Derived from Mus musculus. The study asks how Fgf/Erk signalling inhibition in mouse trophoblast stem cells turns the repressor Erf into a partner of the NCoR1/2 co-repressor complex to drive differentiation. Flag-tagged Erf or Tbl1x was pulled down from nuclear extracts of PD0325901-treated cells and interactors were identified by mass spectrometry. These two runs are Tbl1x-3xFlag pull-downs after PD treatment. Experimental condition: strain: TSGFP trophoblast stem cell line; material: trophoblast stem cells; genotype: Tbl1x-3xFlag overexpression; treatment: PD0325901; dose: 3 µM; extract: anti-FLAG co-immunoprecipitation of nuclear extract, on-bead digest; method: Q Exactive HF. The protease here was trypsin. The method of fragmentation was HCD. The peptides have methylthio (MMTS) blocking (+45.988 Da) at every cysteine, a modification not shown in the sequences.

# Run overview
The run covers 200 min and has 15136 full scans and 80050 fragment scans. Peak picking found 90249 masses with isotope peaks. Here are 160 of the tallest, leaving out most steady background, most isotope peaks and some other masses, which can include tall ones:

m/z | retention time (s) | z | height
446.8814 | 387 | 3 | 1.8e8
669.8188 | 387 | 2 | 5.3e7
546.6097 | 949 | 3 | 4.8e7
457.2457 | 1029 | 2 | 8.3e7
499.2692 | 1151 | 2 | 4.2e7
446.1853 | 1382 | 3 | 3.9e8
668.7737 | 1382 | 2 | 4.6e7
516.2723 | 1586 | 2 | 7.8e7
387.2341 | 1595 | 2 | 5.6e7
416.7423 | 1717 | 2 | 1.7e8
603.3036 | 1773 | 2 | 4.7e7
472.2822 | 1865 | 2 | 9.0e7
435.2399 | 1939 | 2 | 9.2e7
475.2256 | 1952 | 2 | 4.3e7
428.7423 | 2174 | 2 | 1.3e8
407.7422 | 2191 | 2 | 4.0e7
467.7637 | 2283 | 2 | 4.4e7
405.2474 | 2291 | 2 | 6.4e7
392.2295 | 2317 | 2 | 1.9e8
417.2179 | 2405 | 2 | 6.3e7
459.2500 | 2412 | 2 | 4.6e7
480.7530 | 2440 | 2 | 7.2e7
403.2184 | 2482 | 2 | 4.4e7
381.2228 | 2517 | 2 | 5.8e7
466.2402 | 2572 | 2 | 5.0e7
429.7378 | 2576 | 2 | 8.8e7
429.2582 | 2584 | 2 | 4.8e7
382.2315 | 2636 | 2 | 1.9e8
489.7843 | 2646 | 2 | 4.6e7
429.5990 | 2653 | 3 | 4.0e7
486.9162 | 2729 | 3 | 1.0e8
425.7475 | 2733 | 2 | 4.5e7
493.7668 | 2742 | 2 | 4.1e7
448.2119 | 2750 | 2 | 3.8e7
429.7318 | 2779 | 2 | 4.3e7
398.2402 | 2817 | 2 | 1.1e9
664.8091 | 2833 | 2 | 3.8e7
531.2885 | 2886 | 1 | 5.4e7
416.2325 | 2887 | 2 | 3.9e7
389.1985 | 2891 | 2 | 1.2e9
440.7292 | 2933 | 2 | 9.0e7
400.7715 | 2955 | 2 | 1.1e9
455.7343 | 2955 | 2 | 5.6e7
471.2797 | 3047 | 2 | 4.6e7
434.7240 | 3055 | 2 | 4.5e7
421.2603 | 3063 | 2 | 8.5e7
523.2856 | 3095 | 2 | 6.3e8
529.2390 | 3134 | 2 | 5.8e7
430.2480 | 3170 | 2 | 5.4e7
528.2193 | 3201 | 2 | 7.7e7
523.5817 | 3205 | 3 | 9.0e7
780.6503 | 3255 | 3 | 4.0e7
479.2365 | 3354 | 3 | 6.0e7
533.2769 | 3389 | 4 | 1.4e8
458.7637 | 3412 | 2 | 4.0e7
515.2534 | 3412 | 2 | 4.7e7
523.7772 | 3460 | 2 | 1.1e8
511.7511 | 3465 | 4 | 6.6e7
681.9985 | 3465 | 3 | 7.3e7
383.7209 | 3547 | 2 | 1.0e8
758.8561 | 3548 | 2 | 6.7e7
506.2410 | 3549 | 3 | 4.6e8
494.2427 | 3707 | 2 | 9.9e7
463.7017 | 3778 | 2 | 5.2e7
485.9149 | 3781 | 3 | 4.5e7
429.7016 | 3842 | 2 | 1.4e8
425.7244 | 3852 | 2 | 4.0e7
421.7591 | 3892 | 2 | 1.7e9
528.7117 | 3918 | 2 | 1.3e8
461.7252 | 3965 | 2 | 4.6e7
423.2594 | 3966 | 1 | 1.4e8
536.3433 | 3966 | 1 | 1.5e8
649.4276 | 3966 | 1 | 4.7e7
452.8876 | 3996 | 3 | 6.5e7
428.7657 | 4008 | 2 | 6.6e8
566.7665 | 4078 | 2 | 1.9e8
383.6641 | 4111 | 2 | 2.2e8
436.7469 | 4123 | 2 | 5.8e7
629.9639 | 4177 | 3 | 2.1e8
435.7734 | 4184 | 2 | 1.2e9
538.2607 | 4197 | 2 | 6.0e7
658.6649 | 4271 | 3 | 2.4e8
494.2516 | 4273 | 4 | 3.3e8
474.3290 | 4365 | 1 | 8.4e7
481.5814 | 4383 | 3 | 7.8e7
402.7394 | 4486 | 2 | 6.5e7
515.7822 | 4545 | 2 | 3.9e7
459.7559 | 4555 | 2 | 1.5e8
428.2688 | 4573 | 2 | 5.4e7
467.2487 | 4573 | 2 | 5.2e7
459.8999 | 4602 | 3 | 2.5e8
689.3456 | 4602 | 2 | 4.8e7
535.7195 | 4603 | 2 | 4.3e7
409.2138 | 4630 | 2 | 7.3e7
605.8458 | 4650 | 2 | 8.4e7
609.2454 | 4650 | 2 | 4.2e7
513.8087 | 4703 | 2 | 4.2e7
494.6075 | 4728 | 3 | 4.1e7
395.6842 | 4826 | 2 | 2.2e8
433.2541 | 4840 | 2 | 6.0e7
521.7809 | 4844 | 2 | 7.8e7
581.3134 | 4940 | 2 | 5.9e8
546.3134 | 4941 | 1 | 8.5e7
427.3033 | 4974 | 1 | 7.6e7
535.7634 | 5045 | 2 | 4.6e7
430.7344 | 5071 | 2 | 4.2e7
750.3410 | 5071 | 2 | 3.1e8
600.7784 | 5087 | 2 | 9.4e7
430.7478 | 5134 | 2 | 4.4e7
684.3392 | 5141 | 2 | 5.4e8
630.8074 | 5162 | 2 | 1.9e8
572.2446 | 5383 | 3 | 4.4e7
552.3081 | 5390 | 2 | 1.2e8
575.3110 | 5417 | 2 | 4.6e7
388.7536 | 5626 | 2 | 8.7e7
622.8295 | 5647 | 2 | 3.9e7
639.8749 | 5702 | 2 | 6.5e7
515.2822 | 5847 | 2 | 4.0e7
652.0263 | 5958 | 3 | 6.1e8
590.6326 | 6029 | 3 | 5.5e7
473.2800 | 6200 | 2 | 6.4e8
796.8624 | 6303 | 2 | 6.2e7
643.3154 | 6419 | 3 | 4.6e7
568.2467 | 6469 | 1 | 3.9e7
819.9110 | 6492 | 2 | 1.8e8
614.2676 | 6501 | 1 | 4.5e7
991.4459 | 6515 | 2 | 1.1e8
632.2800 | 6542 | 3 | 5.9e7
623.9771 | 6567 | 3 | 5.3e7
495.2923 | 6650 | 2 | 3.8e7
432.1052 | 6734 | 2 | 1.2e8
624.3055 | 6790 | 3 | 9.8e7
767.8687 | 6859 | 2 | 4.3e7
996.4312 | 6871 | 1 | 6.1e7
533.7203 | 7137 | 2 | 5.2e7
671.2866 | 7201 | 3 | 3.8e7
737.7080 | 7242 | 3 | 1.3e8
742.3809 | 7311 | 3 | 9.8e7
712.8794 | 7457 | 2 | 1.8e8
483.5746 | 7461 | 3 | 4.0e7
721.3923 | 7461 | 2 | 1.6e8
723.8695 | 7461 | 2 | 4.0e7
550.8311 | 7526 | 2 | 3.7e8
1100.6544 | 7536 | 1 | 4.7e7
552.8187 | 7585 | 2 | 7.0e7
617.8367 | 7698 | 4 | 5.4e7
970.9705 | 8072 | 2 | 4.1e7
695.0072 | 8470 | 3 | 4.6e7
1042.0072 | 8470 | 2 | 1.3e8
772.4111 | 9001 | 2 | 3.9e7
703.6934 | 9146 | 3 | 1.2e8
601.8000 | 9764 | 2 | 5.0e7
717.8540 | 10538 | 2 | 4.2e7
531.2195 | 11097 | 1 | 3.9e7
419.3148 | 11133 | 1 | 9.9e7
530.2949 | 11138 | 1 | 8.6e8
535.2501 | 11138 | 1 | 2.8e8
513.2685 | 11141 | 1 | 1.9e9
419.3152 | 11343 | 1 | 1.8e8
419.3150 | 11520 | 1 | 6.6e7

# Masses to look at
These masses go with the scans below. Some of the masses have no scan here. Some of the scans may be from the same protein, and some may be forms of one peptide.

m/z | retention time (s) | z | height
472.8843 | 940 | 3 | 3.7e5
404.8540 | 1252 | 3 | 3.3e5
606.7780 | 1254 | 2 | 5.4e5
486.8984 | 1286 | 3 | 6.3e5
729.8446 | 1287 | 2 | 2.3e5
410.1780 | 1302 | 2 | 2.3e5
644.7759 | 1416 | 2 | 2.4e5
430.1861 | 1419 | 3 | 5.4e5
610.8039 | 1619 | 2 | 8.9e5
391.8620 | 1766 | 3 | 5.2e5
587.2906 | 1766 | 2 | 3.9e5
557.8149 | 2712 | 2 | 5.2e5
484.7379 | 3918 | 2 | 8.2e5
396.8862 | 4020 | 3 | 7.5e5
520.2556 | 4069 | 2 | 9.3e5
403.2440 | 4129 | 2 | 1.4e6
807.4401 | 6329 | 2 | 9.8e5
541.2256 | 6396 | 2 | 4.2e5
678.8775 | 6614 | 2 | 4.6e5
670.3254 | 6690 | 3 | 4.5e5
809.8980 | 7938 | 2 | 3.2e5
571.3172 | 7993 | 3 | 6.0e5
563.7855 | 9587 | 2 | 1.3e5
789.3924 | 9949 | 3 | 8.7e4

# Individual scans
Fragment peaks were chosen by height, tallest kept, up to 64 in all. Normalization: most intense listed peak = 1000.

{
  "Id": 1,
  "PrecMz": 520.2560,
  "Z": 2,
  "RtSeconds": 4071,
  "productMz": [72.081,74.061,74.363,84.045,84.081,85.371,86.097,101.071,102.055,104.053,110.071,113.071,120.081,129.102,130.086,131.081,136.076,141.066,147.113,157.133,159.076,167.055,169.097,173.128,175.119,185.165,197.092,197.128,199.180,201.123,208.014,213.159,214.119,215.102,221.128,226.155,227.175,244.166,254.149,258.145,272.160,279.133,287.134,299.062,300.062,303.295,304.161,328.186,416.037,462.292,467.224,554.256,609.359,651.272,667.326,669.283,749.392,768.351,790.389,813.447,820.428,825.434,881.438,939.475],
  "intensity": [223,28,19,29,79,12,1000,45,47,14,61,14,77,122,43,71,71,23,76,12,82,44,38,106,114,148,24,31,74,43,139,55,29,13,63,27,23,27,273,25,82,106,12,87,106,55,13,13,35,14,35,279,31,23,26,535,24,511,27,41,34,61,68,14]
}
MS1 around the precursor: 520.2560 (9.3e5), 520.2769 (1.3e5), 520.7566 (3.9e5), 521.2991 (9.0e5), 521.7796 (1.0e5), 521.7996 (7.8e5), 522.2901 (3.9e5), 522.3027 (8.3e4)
Explained peaks: 175.119 [y1]; 304.161 [y2]; 467.224 [y3]; 554.256 [y4]; 669.283 [y5]; 768.351 [y6]; 881.438 [y7]; 159.076 [b2]; 272.160 [b3]; 287.134 [y2-NH3]; 651.272 [y5-H2O]; 141.066 [b2-H2O]; 254.149 [b3-H2O]; 131.081 [a2]; 244.166 [a3]; 173.128 [internal SI-CO]; 185.165 [internal IV-CO]; 201.123 [internal SI]; 213.159 [internal IV]; 215.102 [internal VD]; 328.186 [internal IVD]; 72.081 [immonium V]; 84.045 [immonium E-H2O]; 86.097 [immonium L/I]; 102.055 [immonium E]; 136.076 [immonium Y]
Leading candidate: ASIVDSYER
Match confidence: confident

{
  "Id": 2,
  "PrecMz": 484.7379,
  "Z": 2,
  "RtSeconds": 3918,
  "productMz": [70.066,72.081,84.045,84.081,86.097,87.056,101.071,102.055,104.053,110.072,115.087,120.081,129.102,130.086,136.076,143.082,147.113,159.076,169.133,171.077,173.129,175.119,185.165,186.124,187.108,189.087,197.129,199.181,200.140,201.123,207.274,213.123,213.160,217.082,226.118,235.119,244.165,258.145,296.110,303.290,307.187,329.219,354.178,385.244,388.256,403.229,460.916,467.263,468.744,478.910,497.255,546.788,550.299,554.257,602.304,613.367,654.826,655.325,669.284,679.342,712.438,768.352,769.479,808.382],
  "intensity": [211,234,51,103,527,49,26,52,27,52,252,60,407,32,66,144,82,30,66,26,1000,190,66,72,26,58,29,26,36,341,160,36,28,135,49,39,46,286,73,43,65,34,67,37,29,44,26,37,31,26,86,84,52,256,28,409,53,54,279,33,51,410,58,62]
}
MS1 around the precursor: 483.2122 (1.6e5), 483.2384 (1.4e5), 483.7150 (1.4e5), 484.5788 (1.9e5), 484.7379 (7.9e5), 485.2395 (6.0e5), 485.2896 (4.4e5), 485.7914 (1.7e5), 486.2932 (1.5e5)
Relative to scan 1, this peptide measures about 71.04 Da lighter. Recurring here: that scan's y1, y4, y5 and y6. Shifted by that mass: scan 1's b3 to 201.123 (b2 here).
Explained peaks: 175.119 [y1]; 554.257 [y4]; 669.284 [y5]; 768.352 [y6]; 201.123 [b2]; 173.129 [a2]; 185.165 [internal IV-CO]; 213.160 [internal IV]; 72.081 [immonium V]; 84.045 [immonium E-H2O]; 86.097 [immonium L/I]; 102.055 [immonium E]; 136.076 [immonium Y]
Leading candidate: SIVDSYER
Match confidence: probable

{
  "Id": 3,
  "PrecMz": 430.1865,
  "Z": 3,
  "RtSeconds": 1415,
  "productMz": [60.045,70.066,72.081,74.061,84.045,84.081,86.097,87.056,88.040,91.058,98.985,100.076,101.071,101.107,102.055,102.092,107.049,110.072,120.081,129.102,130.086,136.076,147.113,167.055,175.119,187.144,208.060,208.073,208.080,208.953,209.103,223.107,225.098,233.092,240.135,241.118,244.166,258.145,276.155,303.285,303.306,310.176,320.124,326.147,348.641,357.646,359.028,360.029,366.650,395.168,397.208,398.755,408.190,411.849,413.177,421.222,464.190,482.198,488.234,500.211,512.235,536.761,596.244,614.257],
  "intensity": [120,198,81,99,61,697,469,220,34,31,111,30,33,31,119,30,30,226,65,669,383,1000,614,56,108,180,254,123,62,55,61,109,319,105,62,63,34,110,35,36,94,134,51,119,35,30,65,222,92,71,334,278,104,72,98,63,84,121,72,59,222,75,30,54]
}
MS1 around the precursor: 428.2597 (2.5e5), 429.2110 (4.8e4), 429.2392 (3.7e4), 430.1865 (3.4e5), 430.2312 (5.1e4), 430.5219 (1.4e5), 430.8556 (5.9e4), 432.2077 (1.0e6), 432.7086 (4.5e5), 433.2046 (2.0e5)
Explained peaks: 147.113 [y1]; 74.061 [y1^2]; 310.176 [y2]; 397.208 [y3]; 512.235 [y4]; 225.098 [b2]; 326.147 [b3]; 413.177 [b4]; 500.211 [b5]; 614.257 [b6]; 129.102 [y1-H2O]; 130.086 [y1-NH3]; 596.244 [b6-H2O]; 60.045 [a1]; 84.081 [immonium K-NH3]; 87.056 [immonium N]; 88.040 [immonium D]; 101.107 [immonium K]; 110.072 [immonium H]; 136.076 [immonium Y]
Leading candidate: SHTSSNYDSYK
Match confidence: confident

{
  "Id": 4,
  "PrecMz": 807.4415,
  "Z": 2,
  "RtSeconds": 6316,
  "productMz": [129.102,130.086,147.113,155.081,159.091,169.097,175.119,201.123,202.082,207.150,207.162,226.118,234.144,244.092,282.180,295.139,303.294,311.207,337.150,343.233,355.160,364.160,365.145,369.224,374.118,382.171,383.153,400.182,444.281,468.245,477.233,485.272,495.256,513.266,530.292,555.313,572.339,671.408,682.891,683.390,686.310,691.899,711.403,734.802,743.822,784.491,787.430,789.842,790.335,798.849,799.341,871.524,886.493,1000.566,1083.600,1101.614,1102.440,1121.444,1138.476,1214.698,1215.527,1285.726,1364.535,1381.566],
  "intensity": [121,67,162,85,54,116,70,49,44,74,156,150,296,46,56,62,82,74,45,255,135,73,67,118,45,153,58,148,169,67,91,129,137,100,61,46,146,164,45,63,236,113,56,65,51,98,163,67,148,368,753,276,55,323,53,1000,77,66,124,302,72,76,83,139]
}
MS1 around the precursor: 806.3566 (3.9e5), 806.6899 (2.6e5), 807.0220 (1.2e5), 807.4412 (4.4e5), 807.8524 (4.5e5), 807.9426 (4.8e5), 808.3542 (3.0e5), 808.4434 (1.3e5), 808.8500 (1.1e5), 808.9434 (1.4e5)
Explained peaks: 147.113 [y1]; 343.233 [y3]; 444.281 [y4]; 572.339 [y5]; 671.408 [y6]; 784.491 [y7]; 871.524 [y8]; 1000.566 [y9]; 1101.614 [y10]; 1214.698 [y11]; 1285.726 [y12]; 691.899 [y13^2]; 400.182 [b5]; 513.266 [b6]; 129.102 [y1-H2O]; 130.086 [y1-NH3]; 555.313 [y5-NH3]; 1083.600 [y10-H2O]; 682.891 [y13-H2O^2]; 683.390 [y13-NH3^2]; 711.403 [y14-H2O^2]; 382.171 [b5-H2O]; 495.256 [b6-H2O]; 485.272 [a6]; 155.081 [internal GP]; 169.097 [internal PA]; 201.123 [internal SL]; 226.118 [internal GPA]; 282.180 [internal PAL]
Leading candidate: SSGPALTESLVQTPVK
Match confidence: confident

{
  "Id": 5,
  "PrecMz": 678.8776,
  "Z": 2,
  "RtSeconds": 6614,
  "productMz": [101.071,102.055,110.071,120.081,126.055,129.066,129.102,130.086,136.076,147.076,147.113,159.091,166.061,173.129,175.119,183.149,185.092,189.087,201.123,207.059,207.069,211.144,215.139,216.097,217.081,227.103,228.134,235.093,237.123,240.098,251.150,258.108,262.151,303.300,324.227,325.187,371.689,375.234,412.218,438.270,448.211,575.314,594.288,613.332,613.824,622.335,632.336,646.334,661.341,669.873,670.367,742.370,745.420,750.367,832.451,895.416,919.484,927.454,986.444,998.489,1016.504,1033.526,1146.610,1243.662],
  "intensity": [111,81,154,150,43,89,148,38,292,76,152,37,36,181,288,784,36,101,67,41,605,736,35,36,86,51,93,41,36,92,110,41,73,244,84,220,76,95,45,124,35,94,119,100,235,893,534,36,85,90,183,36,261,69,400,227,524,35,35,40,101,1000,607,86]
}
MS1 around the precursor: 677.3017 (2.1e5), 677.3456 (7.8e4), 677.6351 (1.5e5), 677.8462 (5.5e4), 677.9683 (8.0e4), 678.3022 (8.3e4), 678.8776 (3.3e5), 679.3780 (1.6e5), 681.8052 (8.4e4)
Explained peaks: 175.119 [y1]; 262.151 [y2]; 375.234 [y3]; 575.314 [y5]; 632.336 [y6]; 745.420 [y7]; 832.451 [y8]; 919.484 [y9]; 1033.526 [y10]; 1146.610 [y11]; 1243.662 [y12]; 622.335 [y12^2]; 211.144 [b2]; 324.227 [b3]; 438.270 [b4]; 1016.504 [y10-NH3]; 613.332 [y12-H2O^2]; 613.824 [y12-NH3^2]; 183.149 [a2]; 669.873 [p-H2O^2]; 670.367 [p-NH3^2]; 101.071 [internal GA-CO]; 129.066 [internal GA]; 173.129 [internal SL-CO]; 201.123 [internal SL]; 228.134 [internal LN]; 240.098 [internal GAE-H2O]; 258.108 [internal GAE]; 325.187 [internal PLN]; 412.218 [internal PLNS]; 102.055 [immonium E]
Leading candidate: LPLNSSLGAELSR
Match confidence: confident

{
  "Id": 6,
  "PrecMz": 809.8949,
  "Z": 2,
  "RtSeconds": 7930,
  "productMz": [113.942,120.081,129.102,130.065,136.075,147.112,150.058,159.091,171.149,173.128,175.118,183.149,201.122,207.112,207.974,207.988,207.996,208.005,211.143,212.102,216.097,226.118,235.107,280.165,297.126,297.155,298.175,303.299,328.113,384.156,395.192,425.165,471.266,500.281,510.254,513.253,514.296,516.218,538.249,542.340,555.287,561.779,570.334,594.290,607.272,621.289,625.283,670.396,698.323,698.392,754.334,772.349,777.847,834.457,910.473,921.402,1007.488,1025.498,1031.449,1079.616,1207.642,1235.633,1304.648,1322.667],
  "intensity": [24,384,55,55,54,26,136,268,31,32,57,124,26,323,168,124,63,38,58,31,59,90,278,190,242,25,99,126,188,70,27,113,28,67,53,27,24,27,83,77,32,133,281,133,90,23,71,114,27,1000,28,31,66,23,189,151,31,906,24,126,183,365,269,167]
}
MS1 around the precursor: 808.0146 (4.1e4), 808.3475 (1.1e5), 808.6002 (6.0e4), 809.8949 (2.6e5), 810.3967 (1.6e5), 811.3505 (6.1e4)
Explained peaks: 150.058 [y1]; 297.126 [y2]; 384.156 [y3]; 594.290 [y5]; 921.402 [y8]; 471.266 [b4]; 570.334 [b5]; 698.392 [b6]; 910.473 [b8]; 1025.498 [b9]; 513.253 [b9^2]; 561.779 [b10^2]; 1235.633 [b11]; 1322.667 [b12]; 1031.449 [y9-H2O]; 1007.488 [b9-H2O]; 1304.648 [b12-H2O]; 542.340 [a5]; 670.396 [a6]; 1207.642 [a11]; 173.128 [internal VT-CO]; 183.149 [internal PI-CO]; 201.122 [internal VT]; 207.112 [internal SF-CO]; 211.143 [internal PI]; 226.118 [internal QP]; 235.107 [internal SF]; 280.165 [internal PIS-H2O]; 298.175 [internal PIS]; 328.113 [internal PDD]; 425.165 [internal PDDP]; 538.249 [internal PDDPI]; 625.283 [internal PDDPIS]; 120.081 [immonium F]
Leading candidate: RNVTVQPDDPISFM
Match confidence: confident

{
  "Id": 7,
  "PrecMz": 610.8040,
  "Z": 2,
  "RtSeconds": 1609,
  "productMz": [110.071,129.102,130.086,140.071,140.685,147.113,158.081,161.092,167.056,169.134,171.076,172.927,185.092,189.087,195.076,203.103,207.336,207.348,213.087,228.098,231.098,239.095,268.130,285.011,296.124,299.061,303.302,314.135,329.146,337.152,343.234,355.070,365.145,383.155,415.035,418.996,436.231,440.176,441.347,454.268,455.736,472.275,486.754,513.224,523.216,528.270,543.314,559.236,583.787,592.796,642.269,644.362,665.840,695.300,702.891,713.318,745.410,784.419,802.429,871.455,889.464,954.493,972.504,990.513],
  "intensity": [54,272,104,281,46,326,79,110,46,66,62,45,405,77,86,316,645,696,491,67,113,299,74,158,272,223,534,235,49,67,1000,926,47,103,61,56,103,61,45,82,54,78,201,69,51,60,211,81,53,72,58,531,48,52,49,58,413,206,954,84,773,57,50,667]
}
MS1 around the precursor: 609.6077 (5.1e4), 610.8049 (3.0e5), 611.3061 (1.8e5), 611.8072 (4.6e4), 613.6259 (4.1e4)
Explained peaks: 147.113 [y1]; 343.234 [y3]; 472.275 [y4]; 543.314 [y5]; 644.362 [y6]; 745.410 [y7]; 802.429 [y8]; 889.464 [y9]; 990.513 [y10]; 231.098 [b2]; 129.102 [y1-H2O]; 130.086 [y1-NH3]; 454.268 [y4-H2O]; 784.419 [y8-H2O]; 871.455 [y9-H2O]; 436.231 [y9-H2O^2]; 972.504 [y10-H2O]; 486.754 [y10-H2O^2]; 213.087 [b2-H2O]; 314.135 [b3-H2O]; 559.236 [b6-H2O]; 203.103 [a2]; 161.092 [internal TS-CO]; 171.076 [internal TS-H2O]; 189.087 [internal TS]
Leading candidate: ETTSGTTAEPVK
Match confidence: confident

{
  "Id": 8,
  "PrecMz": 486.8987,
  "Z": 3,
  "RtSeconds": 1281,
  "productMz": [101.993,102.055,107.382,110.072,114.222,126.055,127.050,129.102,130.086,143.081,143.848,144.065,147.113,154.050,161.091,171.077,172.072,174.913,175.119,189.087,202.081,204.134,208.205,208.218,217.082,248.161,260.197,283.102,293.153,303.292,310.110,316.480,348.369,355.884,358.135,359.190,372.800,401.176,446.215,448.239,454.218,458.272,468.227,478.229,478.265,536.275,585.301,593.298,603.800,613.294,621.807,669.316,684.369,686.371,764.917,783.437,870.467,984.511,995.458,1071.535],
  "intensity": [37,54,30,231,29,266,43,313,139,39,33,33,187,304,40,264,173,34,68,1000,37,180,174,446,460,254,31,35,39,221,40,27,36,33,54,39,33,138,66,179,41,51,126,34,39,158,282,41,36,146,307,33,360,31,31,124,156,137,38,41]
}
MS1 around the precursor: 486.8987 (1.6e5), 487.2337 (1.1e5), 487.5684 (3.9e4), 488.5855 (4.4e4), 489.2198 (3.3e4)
Explained peaks: 147.113 [y1]; 248.161 [y2]; 448.239 [y4]; 585.301 [y5]; 293.153 [y5^2]; 684.369 [y6]; 783.437 [y7]; 870.467 [y8]; 984.511 [y9]; 1071.535 [y10]; 536.275 [y10^2]; 593.298 [y11^2]; 621.807 [y12^2]; 217.082 [b2]; 129.102 [y1-H2O]; 130.086 [y1-NH3]; 359.190 [y3-H2O]; 613.294 [y12-NH3^2]; 189.087 [a2]; 172.072 [internal GN]; 202.081 [internal NS]; 102.055 [immonium E]; 110.072 [immonium H]
Leading candidate: SEGNSNSVVHAETK
Match confidence: confident

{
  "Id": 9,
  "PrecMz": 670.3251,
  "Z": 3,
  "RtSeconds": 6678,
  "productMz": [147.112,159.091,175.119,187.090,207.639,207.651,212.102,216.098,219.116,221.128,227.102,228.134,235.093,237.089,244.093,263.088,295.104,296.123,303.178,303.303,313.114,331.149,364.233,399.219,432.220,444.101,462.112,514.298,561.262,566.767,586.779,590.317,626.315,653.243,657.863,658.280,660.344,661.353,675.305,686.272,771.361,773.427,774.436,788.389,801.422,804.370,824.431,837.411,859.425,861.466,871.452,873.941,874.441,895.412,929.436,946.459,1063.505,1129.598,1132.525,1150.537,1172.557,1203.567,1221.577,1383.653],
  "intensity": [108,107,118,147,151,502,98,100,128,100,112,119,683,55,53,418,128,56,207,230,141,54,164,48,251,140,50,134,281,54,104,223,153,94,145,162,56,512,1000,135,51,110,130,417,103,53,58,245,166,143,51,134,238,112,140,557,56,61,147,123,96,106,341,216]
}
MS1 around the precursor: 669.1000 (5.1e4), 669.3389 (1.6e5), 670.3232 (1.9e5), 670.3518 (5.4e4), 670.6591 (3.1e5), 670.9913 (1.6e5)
Explained peaks: 175.119 [y1]; 303.178 [y3]; 432.220 [y4]; 561.262 [y5]; 675.305 [y6]; 788.389 [y7]; 859.425 [y8]; 946.459 [y9]; 1172.557 [y11]; 586.779 [y11^2]; 1383.653 [y13]; 873.941 [y16^2]; 263.088 [b2]; 626.315 [b5]; 837.411 [b7]; 1063.505 [b9]; 1150.537 [b10]; 1221.577 [b11]; 658.280 [y6-NH3]; 771.361 [y7-NH3]; 929.436 [y9-NH3]; 1132.525 [b10-H2O]; 566.767 [b10-H2O^2]; 1203.567 [b11-H2O]; 235.093 [a2]; 212.102 [internal PN]; 216.098 [internal NE-CO]; 227.102 [internal PE]; 228.134 [internal LN]; 244.093 [internal NE]; 364.233 [internal LIH]; 874.441 [y16^2 13C]
Leading candidate: CLLIHPNPESALNEEAGR
Match confidence: confident

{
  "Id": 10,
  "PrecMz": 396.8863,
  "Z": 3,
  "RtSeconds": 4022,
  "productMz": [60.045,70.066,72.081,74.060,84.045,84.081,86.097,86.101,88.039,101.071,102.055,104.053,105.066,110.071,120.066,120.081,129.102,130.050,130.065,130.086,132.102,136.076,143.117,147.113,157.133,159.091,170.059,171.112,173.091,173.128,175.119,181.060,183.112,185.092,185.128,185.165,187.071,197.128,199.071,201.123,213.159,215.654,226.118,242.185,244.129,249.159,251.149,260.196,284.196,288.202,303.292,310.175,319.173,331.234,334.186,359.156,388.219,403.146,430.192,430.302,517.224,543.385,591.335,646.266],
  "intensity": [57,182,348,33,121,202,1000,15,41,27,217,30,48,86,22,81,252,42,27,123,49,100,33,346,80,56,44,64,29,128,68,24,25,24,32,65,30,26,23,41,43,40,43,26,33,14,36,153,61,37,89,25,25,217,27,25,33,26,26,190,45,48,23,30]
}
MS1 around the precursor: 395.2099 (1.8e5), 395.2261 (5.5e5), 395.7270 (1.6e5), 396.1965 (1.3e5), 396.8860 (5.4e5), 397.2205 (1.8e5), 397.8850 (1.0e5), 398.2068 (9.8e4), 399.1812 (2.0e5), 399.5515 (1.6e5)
Explained peaks: 147.113 [y1]; 74.060 [y1^2]; 260.196 [y2]; 331.234 [y3]; 430.302 [y4]; 215.654 [y4^2]; 543.385 [y5]; 244.129 [b2]; 359.156 [b3]; 517.224 [b5]; 646.266 [b6]; 129.102 [y1-H2O]; 130.086 [y1-NH3]; 242.185 [y2-H2O]; 226.118 [b2-H2O]; 88.039 [a1]; 143.117 [internal VA-CO]; 157.133 [internal AL-CO]; 171.112 [internal VA]; 185.128 [internal AL]; 185.165 [internal LV-CO]; 187.071 [internal GE]; 213.159 [internal LV]; 284.196 [internal LVA]; 403.146 [internal DTGE]; 72.081 [immonium V]; 84.045 [immonium E-H2O]; 84.081 [immonium K-NH3]; 86.097 [immonium L/I]; 102.055 [immonium E]
Leading candidate: DKDTGELVALK
Match confidence: confident

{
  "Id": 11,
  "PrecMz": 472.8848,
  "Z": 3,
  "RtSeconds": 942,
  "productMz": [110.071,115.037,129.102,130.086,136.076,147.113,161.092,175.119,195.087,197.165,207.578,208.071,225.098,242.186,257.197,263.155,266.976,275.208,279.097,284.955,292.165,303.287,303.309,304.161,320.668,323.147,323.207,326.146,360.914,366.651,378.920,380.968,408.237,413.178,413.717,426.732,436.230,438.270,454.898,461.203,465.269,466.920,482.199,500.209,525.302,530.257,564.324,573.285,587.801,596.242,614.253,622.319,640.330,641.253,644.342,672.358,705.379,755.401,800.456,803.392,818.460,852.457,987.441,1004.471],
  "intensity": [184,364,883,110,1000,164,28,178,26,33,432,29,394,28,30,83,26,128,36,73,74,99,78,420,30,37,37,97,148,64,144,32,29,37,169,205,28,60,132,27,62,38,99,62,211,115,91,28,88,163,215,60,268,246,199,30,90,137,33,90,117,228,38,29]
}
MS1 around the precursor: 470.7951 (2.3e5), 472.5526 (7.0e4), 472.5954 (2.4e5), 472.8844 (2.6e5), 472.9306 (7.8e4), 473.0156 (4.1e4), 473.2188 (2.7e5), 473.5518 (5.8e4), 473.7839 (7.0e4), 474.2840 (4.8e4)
Compared with scan 3, this peptide measures about 128.09 Da heavier. Shared peaks include scan 3's b2, b3, b4, b5, b6 and y1. Moved by the same mass: that scan's y2 to 438.270 (y3 here), y3 to 525.302 (y4 here), y4 to 640.330 (y5 here).
Explained peaks: 147.113 [y1]; 275.208 [y2]; 438.270 [y3]; 525.302 [y4]; 263.155 [y4^2]; 640.330 [y5]; 320.668 [y5^2]; 803.392 [y6]; 1004.471 [y8]; 225.098 [b2]; 326.146 [b3]; 413.178 [b4]; 500.209 [b5]; 614.253 [b6]; 129.102 [y1-H2O]; 130.086 [y1-NH3]; 257.197 [y2-H2O]; 622.319 [y5-H2O]; 987.441 [y8-NH3]; 482.199 [b5-H2O]; 596.242 [b6-H2O]; 110.071 [immonium H]; 136.076 [immonium Y]
Leading candidate: SHTSSNYDSYKK
Match confidence: confident
Likely also present: KLGQHPPKPEER [z=3] - 175.119 [y1]; 242.186 [b2]; 304.161 [y2]; 530.257 [y4]; 564.324 [b5]; 755.401 [y6]; 852.457 [y7]

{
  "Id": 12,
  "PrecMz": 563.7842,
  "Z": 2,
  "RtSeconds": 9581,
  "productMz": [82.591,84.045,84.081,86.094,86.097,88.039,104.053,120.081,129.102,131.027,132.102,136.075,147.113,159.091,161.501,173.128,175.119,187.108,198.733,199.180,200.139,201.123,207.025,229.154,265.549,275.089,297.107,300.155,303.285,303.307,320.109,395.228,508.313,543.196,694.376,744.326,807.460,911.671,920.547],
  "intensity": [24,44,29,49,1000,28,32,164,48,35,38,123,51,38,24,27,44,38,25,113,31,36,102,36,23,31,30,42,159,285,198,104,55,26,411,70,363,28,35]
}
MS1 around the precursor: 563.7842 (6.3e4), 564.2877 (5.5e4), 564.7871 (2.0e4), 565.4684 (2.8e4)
Explained peaks: 147.113 [y1]; 395.228 [y3]; 508.313 [y4]; 694.376 [y6]; 807.460 [y7]; 920.547 [y8]; 207.025 [b2]; 320.109 [b3]; 129.102 [y1-H2O]; 300.155 [internal LGE]; 84.045 [immonium E-H2O]; 84.081 [immonium K-NH3]; 86.097 [immonium L/I]; 120.081 [immonium F]
Leading candidate: GCILGELFTK
Match confidence: confident

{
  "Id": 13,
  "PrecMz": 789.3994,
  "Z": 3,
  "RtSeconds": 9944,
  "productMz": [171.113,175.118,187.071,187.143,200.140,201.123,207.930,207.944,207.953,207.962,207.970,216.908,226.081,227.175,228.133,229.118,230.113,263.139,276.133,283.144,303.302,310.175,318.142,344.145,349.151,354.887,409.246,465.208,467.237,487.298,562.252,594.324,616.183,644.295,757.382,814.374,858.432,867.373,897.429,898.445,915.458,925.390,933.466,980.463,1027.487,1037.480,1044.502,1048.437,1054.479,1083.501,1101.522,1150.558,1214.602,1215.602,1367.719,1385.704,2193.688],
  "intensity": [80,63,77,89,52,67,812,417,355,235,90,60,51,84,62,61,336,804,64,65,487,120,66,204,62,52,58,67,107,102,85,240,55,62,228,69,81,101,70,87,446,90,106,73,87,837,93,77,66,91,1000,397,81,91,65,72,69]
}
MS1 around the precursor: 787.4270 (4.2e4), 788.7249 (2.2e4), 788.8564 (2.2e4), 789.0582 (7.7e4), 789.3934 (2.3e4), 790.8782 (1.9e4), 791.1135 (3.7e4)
Explained peaks: 310.175 [y2]; 409.246 [y3]; 594.324 [y5]; 757.382 [y6]; 858.432 [y7]; 915.458 [y8]; 1044.502 [y9]; 1101.522 [y10]; 1214.602 [y11]; 867.373 [b7]; 980.463 [b8]; 1037.480 [b9]; 1150.558 [b10]; 897.429 [y8-H2O]; 898.445 [y8-NH3]; 1027.487 [y9-NH3]; 1083.501 [y10-H2O]; 171.113 [internal IG]; 187.071 [internal GE]; 200.140 [internal QV-CO]; 201.123 [internal DI-CO]; 227.175 [internal II]; 228.133 [internal QV]; 229.118 [internal DI]; 263.139 [internal VY]; 349.151 [internal YGQ]; 1215.602 [y11 13C]
Leading candidate: CVDKFDIIGIIGEGTYGQVYK isolated at M+2
Match confidence: probable

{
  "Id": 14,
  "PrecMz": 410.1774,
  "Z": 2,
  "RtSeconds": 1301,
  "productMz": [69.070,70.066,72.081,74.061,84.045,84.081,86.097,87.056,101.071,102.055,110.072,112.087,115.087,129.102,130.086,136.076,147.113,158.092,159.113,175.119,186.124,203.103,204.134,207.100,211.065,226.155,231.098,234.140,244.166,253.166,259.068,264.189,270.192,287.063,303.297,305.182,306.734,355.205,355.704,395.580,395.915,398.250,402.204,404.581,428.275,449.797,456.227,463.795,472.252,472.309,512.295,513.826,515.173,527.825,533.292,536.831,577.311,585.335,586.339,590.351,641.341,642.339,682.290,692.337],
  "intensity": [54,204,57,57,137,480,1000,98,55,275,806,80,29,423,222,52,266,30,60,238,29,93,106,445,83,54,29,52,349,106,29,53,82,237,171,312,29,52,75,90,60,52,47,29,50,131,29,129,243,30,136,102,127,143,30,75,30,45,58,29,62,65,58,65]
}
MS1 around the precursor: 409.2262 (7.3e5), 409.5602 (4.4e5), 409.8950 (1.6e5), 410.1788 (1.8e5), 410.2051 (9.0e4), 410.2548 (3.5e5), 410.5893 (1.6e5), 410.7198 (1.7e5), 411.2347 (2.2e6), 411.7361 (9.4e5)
Explained peaks: 147.113 [y1]; 204.134 [y2]; 305.182 [y3]; 533.292 [y5]; 682.290 [y6]; 287.063 [b2]; 515.173 [b4]; 129.102 [y1-H2O]; 130.086 [y1-NH3]; 186.124 [y2-H2O]; 259.068 [a2]; 74.061 [immonium T]; 84.081 [immonium K-NH3]; 86.097 [immonium L/I]; 110.072 [immonium H]
Leading candidate: HCLDTGK
Match confidence: confident
Likely also present: IRQNEINNPK [z=3] - 244.166 [y2]; 270.192 [b2]; 398.250 [b3]; 472.252 [y4]; 512.295 [b4]; 585.335 [y5]; 641.341 [b5]

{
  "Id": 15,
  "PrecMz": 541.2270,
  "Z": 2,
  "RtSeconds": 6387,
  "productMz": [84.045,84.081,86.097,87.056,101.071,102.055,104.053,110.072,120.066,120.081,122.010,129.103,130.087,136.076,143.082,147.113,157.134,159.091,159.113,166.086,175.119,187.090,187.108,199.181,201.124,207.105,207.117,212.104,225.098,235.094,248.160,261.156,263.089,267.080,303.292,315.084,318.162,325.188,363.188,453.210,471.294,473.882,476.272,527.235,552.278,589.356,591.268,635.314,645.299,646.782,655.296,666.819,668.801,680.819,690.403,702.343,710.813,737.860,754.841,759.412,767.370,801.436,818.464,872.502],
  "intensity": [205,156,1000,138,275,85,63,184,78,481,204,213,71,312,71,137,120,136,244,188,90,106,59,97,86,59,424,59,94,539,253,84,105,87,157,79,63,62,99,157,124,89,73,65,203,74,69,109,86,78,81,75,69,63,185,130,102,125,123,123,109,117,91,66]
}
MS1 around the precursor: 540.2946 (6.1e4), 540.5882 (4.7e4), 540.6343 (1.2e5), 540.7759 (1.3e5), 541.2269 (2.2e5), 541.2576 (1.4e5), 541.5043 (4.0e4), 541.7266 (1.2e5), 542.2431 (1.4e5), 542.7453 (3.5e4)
Explained peaks: 166.086 [y1]; 315.084 [y2]; 225.098 [b2]; 453.210 [b4]; 552.278 [b5]; 767.370 [b7]; 635.314 [b6-H2O]; 318.162 [b6-H2O^2]; 84.045 [immonium E-H2O]; 87.056 [immonium N]; 102.055 [immonium E]; 110.072 [immonium H]; 120.081 [immonium F]
Leading candidate: HSVEVTNCF
Match confidence: likely

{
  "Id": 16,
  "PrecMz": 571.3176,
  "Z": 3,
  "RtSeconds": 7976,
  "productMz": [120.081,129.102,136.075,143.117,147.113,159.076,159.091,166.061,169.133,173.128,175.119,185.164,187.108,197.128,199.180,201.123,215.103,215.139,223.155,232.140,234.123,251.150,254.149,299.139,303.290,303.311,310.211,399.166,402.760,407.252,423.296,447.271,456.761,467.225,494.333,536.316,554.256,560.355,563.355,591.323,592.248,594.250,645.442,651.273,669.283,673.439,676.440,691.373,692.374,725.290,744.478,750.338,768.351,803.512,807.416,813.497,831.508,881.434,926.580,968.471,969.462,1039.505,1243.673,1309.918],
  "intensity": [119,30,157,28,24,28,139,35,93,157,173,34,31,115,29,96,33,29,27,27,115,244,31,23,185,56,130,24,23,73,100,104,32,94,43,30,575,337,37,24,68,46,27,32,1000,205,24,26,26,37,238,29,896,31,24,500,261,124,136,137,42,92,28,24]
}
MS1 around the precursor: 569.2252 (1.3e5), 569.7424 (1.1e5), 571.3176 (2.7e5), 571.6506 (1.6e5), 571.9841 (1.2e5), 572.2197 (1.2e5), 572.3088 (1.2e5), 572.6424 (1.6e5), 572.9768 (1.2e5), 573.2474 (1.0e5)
Relative to scan 1, the neutral mass is about 672.43 Da heavier. Shared peaks include that scan's y1, y3, y4, y5, y6 and y7. Shifted by that mass: that scan's b2 to 831.508 (b8 here).
Explained peaks: 175.119 [y1]; 467.225 [y3]; 554.256 [y4]; 669.283 [y5]; 768.351 [y6]; 881.434 [y7]; 968.471 [y8]; 1039.505 [y9]; 251.150 [b2]; 447.271 [b4]; 560.355 [b5]; 673.439 [b6]; 744.478 [b7]; 831.508 [b8]; 651.273 [y5-H2O]; 750.338 [y6-H2O]; 813.497 [b8-H2O]; 407.252 [b8-H2O^2]; 926.580 [b9-H2O]; 223.155 [a2]; 645.442 [a6]; 803.512 [a8]; 159.076 [internal AS]; 169.133 [internal PV-CO]; 173.128 [internal SI-CO]; 187.108 [internal VD-CO]; 197.128 [internal PV]; 201.123 [internal SI]; 215.103 [internal VD]; 310.211 [internal PVI]; 423.296 [internal PVIL]; 494.333 [internal PVILA]; 136.075 [immonium Y]
Leading candidate: LHPVILASIVDSYER
Match confidence: confident

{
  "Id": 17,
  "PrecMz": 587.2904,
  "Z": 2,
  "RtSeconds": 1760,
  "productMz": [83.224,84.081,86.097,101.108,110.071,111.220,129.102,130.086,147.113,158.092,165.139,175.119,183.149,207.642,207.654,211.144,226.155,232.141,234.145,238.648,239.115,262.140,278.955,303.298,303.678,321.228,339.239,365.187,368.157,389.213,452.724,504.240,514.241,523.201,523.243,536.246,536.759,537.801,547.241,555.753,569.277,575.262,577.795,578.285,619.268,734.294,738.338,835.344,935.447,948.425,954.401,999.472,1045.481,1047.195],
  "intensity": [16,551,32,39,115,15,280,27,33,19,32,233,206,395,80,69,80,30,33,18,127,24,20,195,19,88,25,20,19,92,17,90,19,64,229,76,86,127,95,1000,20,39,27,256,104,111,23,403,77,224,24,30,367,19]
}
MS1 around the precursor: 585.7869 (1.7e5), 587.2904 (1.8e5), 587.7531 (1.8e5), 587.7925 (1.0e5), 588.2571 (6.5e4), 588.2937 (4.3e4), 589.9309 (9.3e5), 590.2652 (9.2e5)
Explained peaks: 175.119 [y1]; 389.213 [y3]; 504.240 [y4]; 619.268 [y5]; 734.294 [y6]; 835.344 [y7]; 948.425 [y8]; 1045.481 [y9]; 523.243 [y9^2]; 226.155 [b2]; 339.239 [b3]; 999.472 [b9]; 158.092 [y1-NH3]; 514.241 [y9-H2O^2]; 321.228 [b3-H2O]; 101.108 [a1]; 578.285 [p-H2O^2]; 84.081 [immonium K-NH3]; 86.097 [immonium L/I]
Leading candidate: KPITDDDVDR
Match confidence: confident

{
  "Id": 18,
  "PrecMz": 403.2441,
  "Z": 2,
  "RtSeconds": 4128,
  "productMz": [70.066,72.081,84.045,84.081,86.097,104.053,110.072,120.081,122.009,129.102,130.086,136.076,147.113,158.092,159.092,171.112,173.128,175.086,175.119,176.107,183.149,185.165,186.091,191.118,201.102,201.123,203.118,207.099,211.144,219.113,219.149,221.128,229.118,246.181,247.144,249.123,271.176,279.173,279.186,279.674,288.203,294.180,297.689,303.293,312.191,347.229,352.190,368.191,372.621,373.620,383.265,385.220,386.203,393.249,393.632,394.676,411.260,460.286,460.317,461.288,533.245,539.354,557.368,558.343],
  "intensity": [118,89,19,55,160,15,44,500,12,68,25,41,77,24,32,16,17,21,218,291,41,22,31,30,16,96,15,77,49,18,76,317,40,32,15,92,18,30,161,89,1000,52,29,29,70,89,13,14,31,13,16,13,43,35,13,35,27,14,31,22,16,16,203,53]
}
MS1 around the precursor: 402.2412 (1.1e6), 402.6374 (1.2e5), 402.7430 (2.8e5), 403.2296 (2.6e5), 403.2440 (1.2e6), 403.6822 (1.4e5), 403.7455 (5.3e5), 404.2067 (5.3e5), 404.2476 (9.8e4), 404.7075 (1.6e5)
Explained peaks: 147.113 [y1]; 246.181 [y2]; 347.229 [y3]; 460.317 [y4]; 557.368 [y5]; 279.186 [y5^2]; 249.123 [b2]; 129.102 [y1-H2O]; 130.086 [y1-NH3]; 539.354 [y5-H2O]; 221.128 [a2]; 294.180 [internal TPL-H2O]; 312.191 [internal TPL]; 411.260 [internal PLTV]; 70.066 [immonium P]; 72.081 [immonium V]; 84.081 [immonium K-NH3]; 86.097 [immonium L/I]; 120.081 [immonium F]
Leading candidate: FTPLTVK
Match confidence: confident

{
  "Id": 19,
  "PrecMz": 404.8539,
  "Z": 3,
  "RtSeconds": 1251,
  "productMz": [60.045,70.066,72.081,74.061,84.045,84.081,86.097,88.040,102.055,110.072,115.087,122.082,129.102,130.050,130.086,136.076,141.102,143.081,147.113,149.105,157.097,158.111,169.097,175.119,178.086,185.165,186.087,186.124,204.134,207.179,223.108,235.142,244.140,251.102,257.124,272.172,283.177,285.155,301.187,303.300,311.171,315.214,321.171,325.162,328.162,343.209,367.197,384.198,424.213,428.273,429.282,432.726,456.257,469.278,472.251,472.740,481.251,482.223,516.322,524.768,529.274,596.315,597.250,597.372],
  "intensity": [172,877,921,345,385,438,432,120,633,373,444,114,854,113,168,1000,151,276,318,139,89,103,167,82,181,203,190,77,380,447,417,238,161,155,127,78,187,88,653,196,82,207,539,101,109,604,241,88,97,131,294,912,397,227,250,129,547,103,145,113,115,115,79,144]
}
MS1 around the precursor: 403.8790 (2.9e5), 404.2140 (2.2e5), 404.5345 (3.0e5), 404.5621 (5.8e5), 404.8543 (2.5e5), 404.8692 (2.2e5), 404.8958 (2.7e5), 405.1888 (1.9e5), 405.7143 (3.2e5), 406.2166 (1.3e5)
Explained peaks: 147.113 [y1]; 74.061 [y1^2]; 204.134 [y2]; 367.197 [y3]; 482.223 [y4]; 597.250 [y5]; 244.140 [b2]; 343.209 [b3]; 472.251 [b4]; 529.274 [b5]; 129.102 [y1-H2O]; 130.086 [y1-NH3]; 186.124 [y2-H2O]; 315.214 [a3]; 60.045 [immonium S]; 72.081 [immonium V]; 84.045 [immonium E-H2O]; 84.081 [immonium K-NH3]; 88.040 [immonium D]; 102.055 [immonium E]; 136.076 [immonium Y]
Leading candidate: RSVEGSDDYGK
Match confidence: confident

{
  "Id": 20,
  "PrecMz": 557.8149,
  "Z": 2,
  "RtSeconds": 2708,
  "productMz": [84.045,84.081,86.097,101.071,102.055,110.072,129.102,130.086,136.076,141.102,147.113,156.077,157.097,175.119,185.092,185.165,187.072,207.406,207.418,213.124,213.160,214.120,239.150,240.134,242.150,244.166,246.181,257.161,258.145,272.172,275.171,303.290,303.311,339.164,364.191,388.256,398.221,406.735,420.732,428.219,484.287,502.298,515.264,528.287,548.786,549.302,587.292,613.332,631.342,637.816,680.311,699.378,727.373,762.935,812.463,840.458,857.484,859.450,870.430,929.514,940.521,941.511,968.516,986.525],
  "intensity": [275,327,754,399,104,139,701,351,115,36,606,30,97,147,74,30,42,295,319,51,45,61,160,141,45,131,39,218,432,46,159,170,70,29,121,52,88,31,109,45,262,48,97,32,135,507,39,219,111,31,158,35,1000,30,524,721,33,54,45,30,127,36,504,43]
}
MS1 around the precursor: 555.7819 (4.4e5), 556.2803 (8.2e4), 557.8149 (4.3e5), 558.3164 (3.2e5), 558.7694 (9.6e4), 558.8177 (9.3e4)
Explained peaks: 147.113 [y1]; 275.171 [y2]; 388.256 [y3]; 502.298 [y4]; 631.342 [y5]; 859.450 [y7]; 484.287 [b4]; 613.332 [b5]; 727.373 [b6]; 364.191 [b6^2]; 840.458 [b7]; 420.732 [b7^2]; 968.516 [b8]; 129.102 [y1-H2O]; 130.086 [y1-NH3]; 257.161 [y2-H2O]; 258.145 [y2-NH3]; 239.150 [b2-NH3]; 699.378 [a6]; 812.463 [a7]; 940.521 [a8]; 549.302 [p-NH3^2]; 242.150 [internal LQ]; 84.045 [immonium E-H2O]; 84.081 [immonium K-NH3]; 86.097 [immonium L/I]; 101.071 [immonium Q]; 102.055 [immonium E]
Leading candidate: VRLDENLQK
Match confidence: confident

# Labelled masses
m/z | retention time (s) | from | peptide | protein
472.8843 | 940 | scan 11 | SHTSSNYDSYKK | Cdk12
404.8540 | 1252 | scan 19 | RSVEGSDDYGK | Cdk12
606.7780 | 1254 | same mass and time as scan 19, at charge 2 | RSVEGSDDYGK | Cdk12
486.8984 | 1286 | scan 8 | SEGNSNSVVHAETK | Cdk12
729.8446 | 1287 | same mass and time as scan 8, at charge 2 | SEGNSNSVVHAETK | Cdk12
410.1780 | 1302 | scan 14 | HCLDTGK | Cdk12
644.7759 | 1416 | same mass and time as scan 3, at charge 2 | SHTSSNYDSYK | Cdk12
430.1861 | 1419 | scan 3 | SHTSSNYDSYK | Cdk12
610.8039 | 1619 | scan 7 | ETTSGTTAEPVK | Cdk12
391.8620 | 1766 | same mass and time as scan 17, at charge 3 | KPITDDDVDR | Copb1
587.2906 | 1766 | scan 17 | KPITDDDVDR | Copb1
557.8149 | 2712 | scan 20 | VRLDENLQK | Cdk12
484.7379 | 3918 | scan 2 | SIVDSYER | Eif3f
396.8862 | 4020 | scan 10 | DKDTGELVALK | Cdk12
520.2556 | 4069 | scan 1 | ASIVDSYER | Eif3f
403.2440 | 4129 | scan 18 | FTPLTVK | Eif3f
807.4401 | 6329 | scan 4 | SSGPALTESLVQTPVK | Cdk12
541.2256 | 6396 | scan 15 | HSVEVTNCF (uncertain) | Eif3f, if the peptide is right
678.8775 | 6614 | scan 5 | LPLNSSLGAELSR | Cdk12
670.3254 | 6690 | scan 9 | CLLIHPNPESALNEEAGR | Ube2s
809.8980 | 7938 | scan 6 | RNVTVQPDDPISFM | Copb1
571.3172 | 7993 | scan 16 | LHPVILASIVDSYER | Eif3f
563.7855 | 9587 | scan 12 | GCILGELFTK | Cdk12 (or a close relative)
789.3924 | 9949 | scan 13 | CVDKFDIIGIIGEGTYGQVYK isolated at M+2 | Cdk12 (or a close relative)

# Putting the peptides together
- Scans 1, 2, 16 and 18: 4 peptides of Eukaryotic translation initiation factor 3 subunit F (Eif3f, Q9DCH4). These scans cover residues 98-112 and 236-242 of its 361 residues. Scan 15 may belong here too.
- Scans 3, 4, 5, 7, 8, 10, 11, 12, 13, 14, 19 and 20: 12 peptides of Cyclin-dependent kinase 12 (Cdk12, Q14AX6). These scans cover residues 152-162, 252-263, 388-400, 471-486, 719-739, 742-752, 919-928, 1065-1076, 1353-1368 and 1419-1432 of its 1484 residues. 2 of the peptides could also come from a close relative.
- Scans 6 and 17: 2 peptides of Coatomer subunit beta (Copb1, Q9JIF7). These scans cover residues 603-612 and 661-674 of its 953 residues.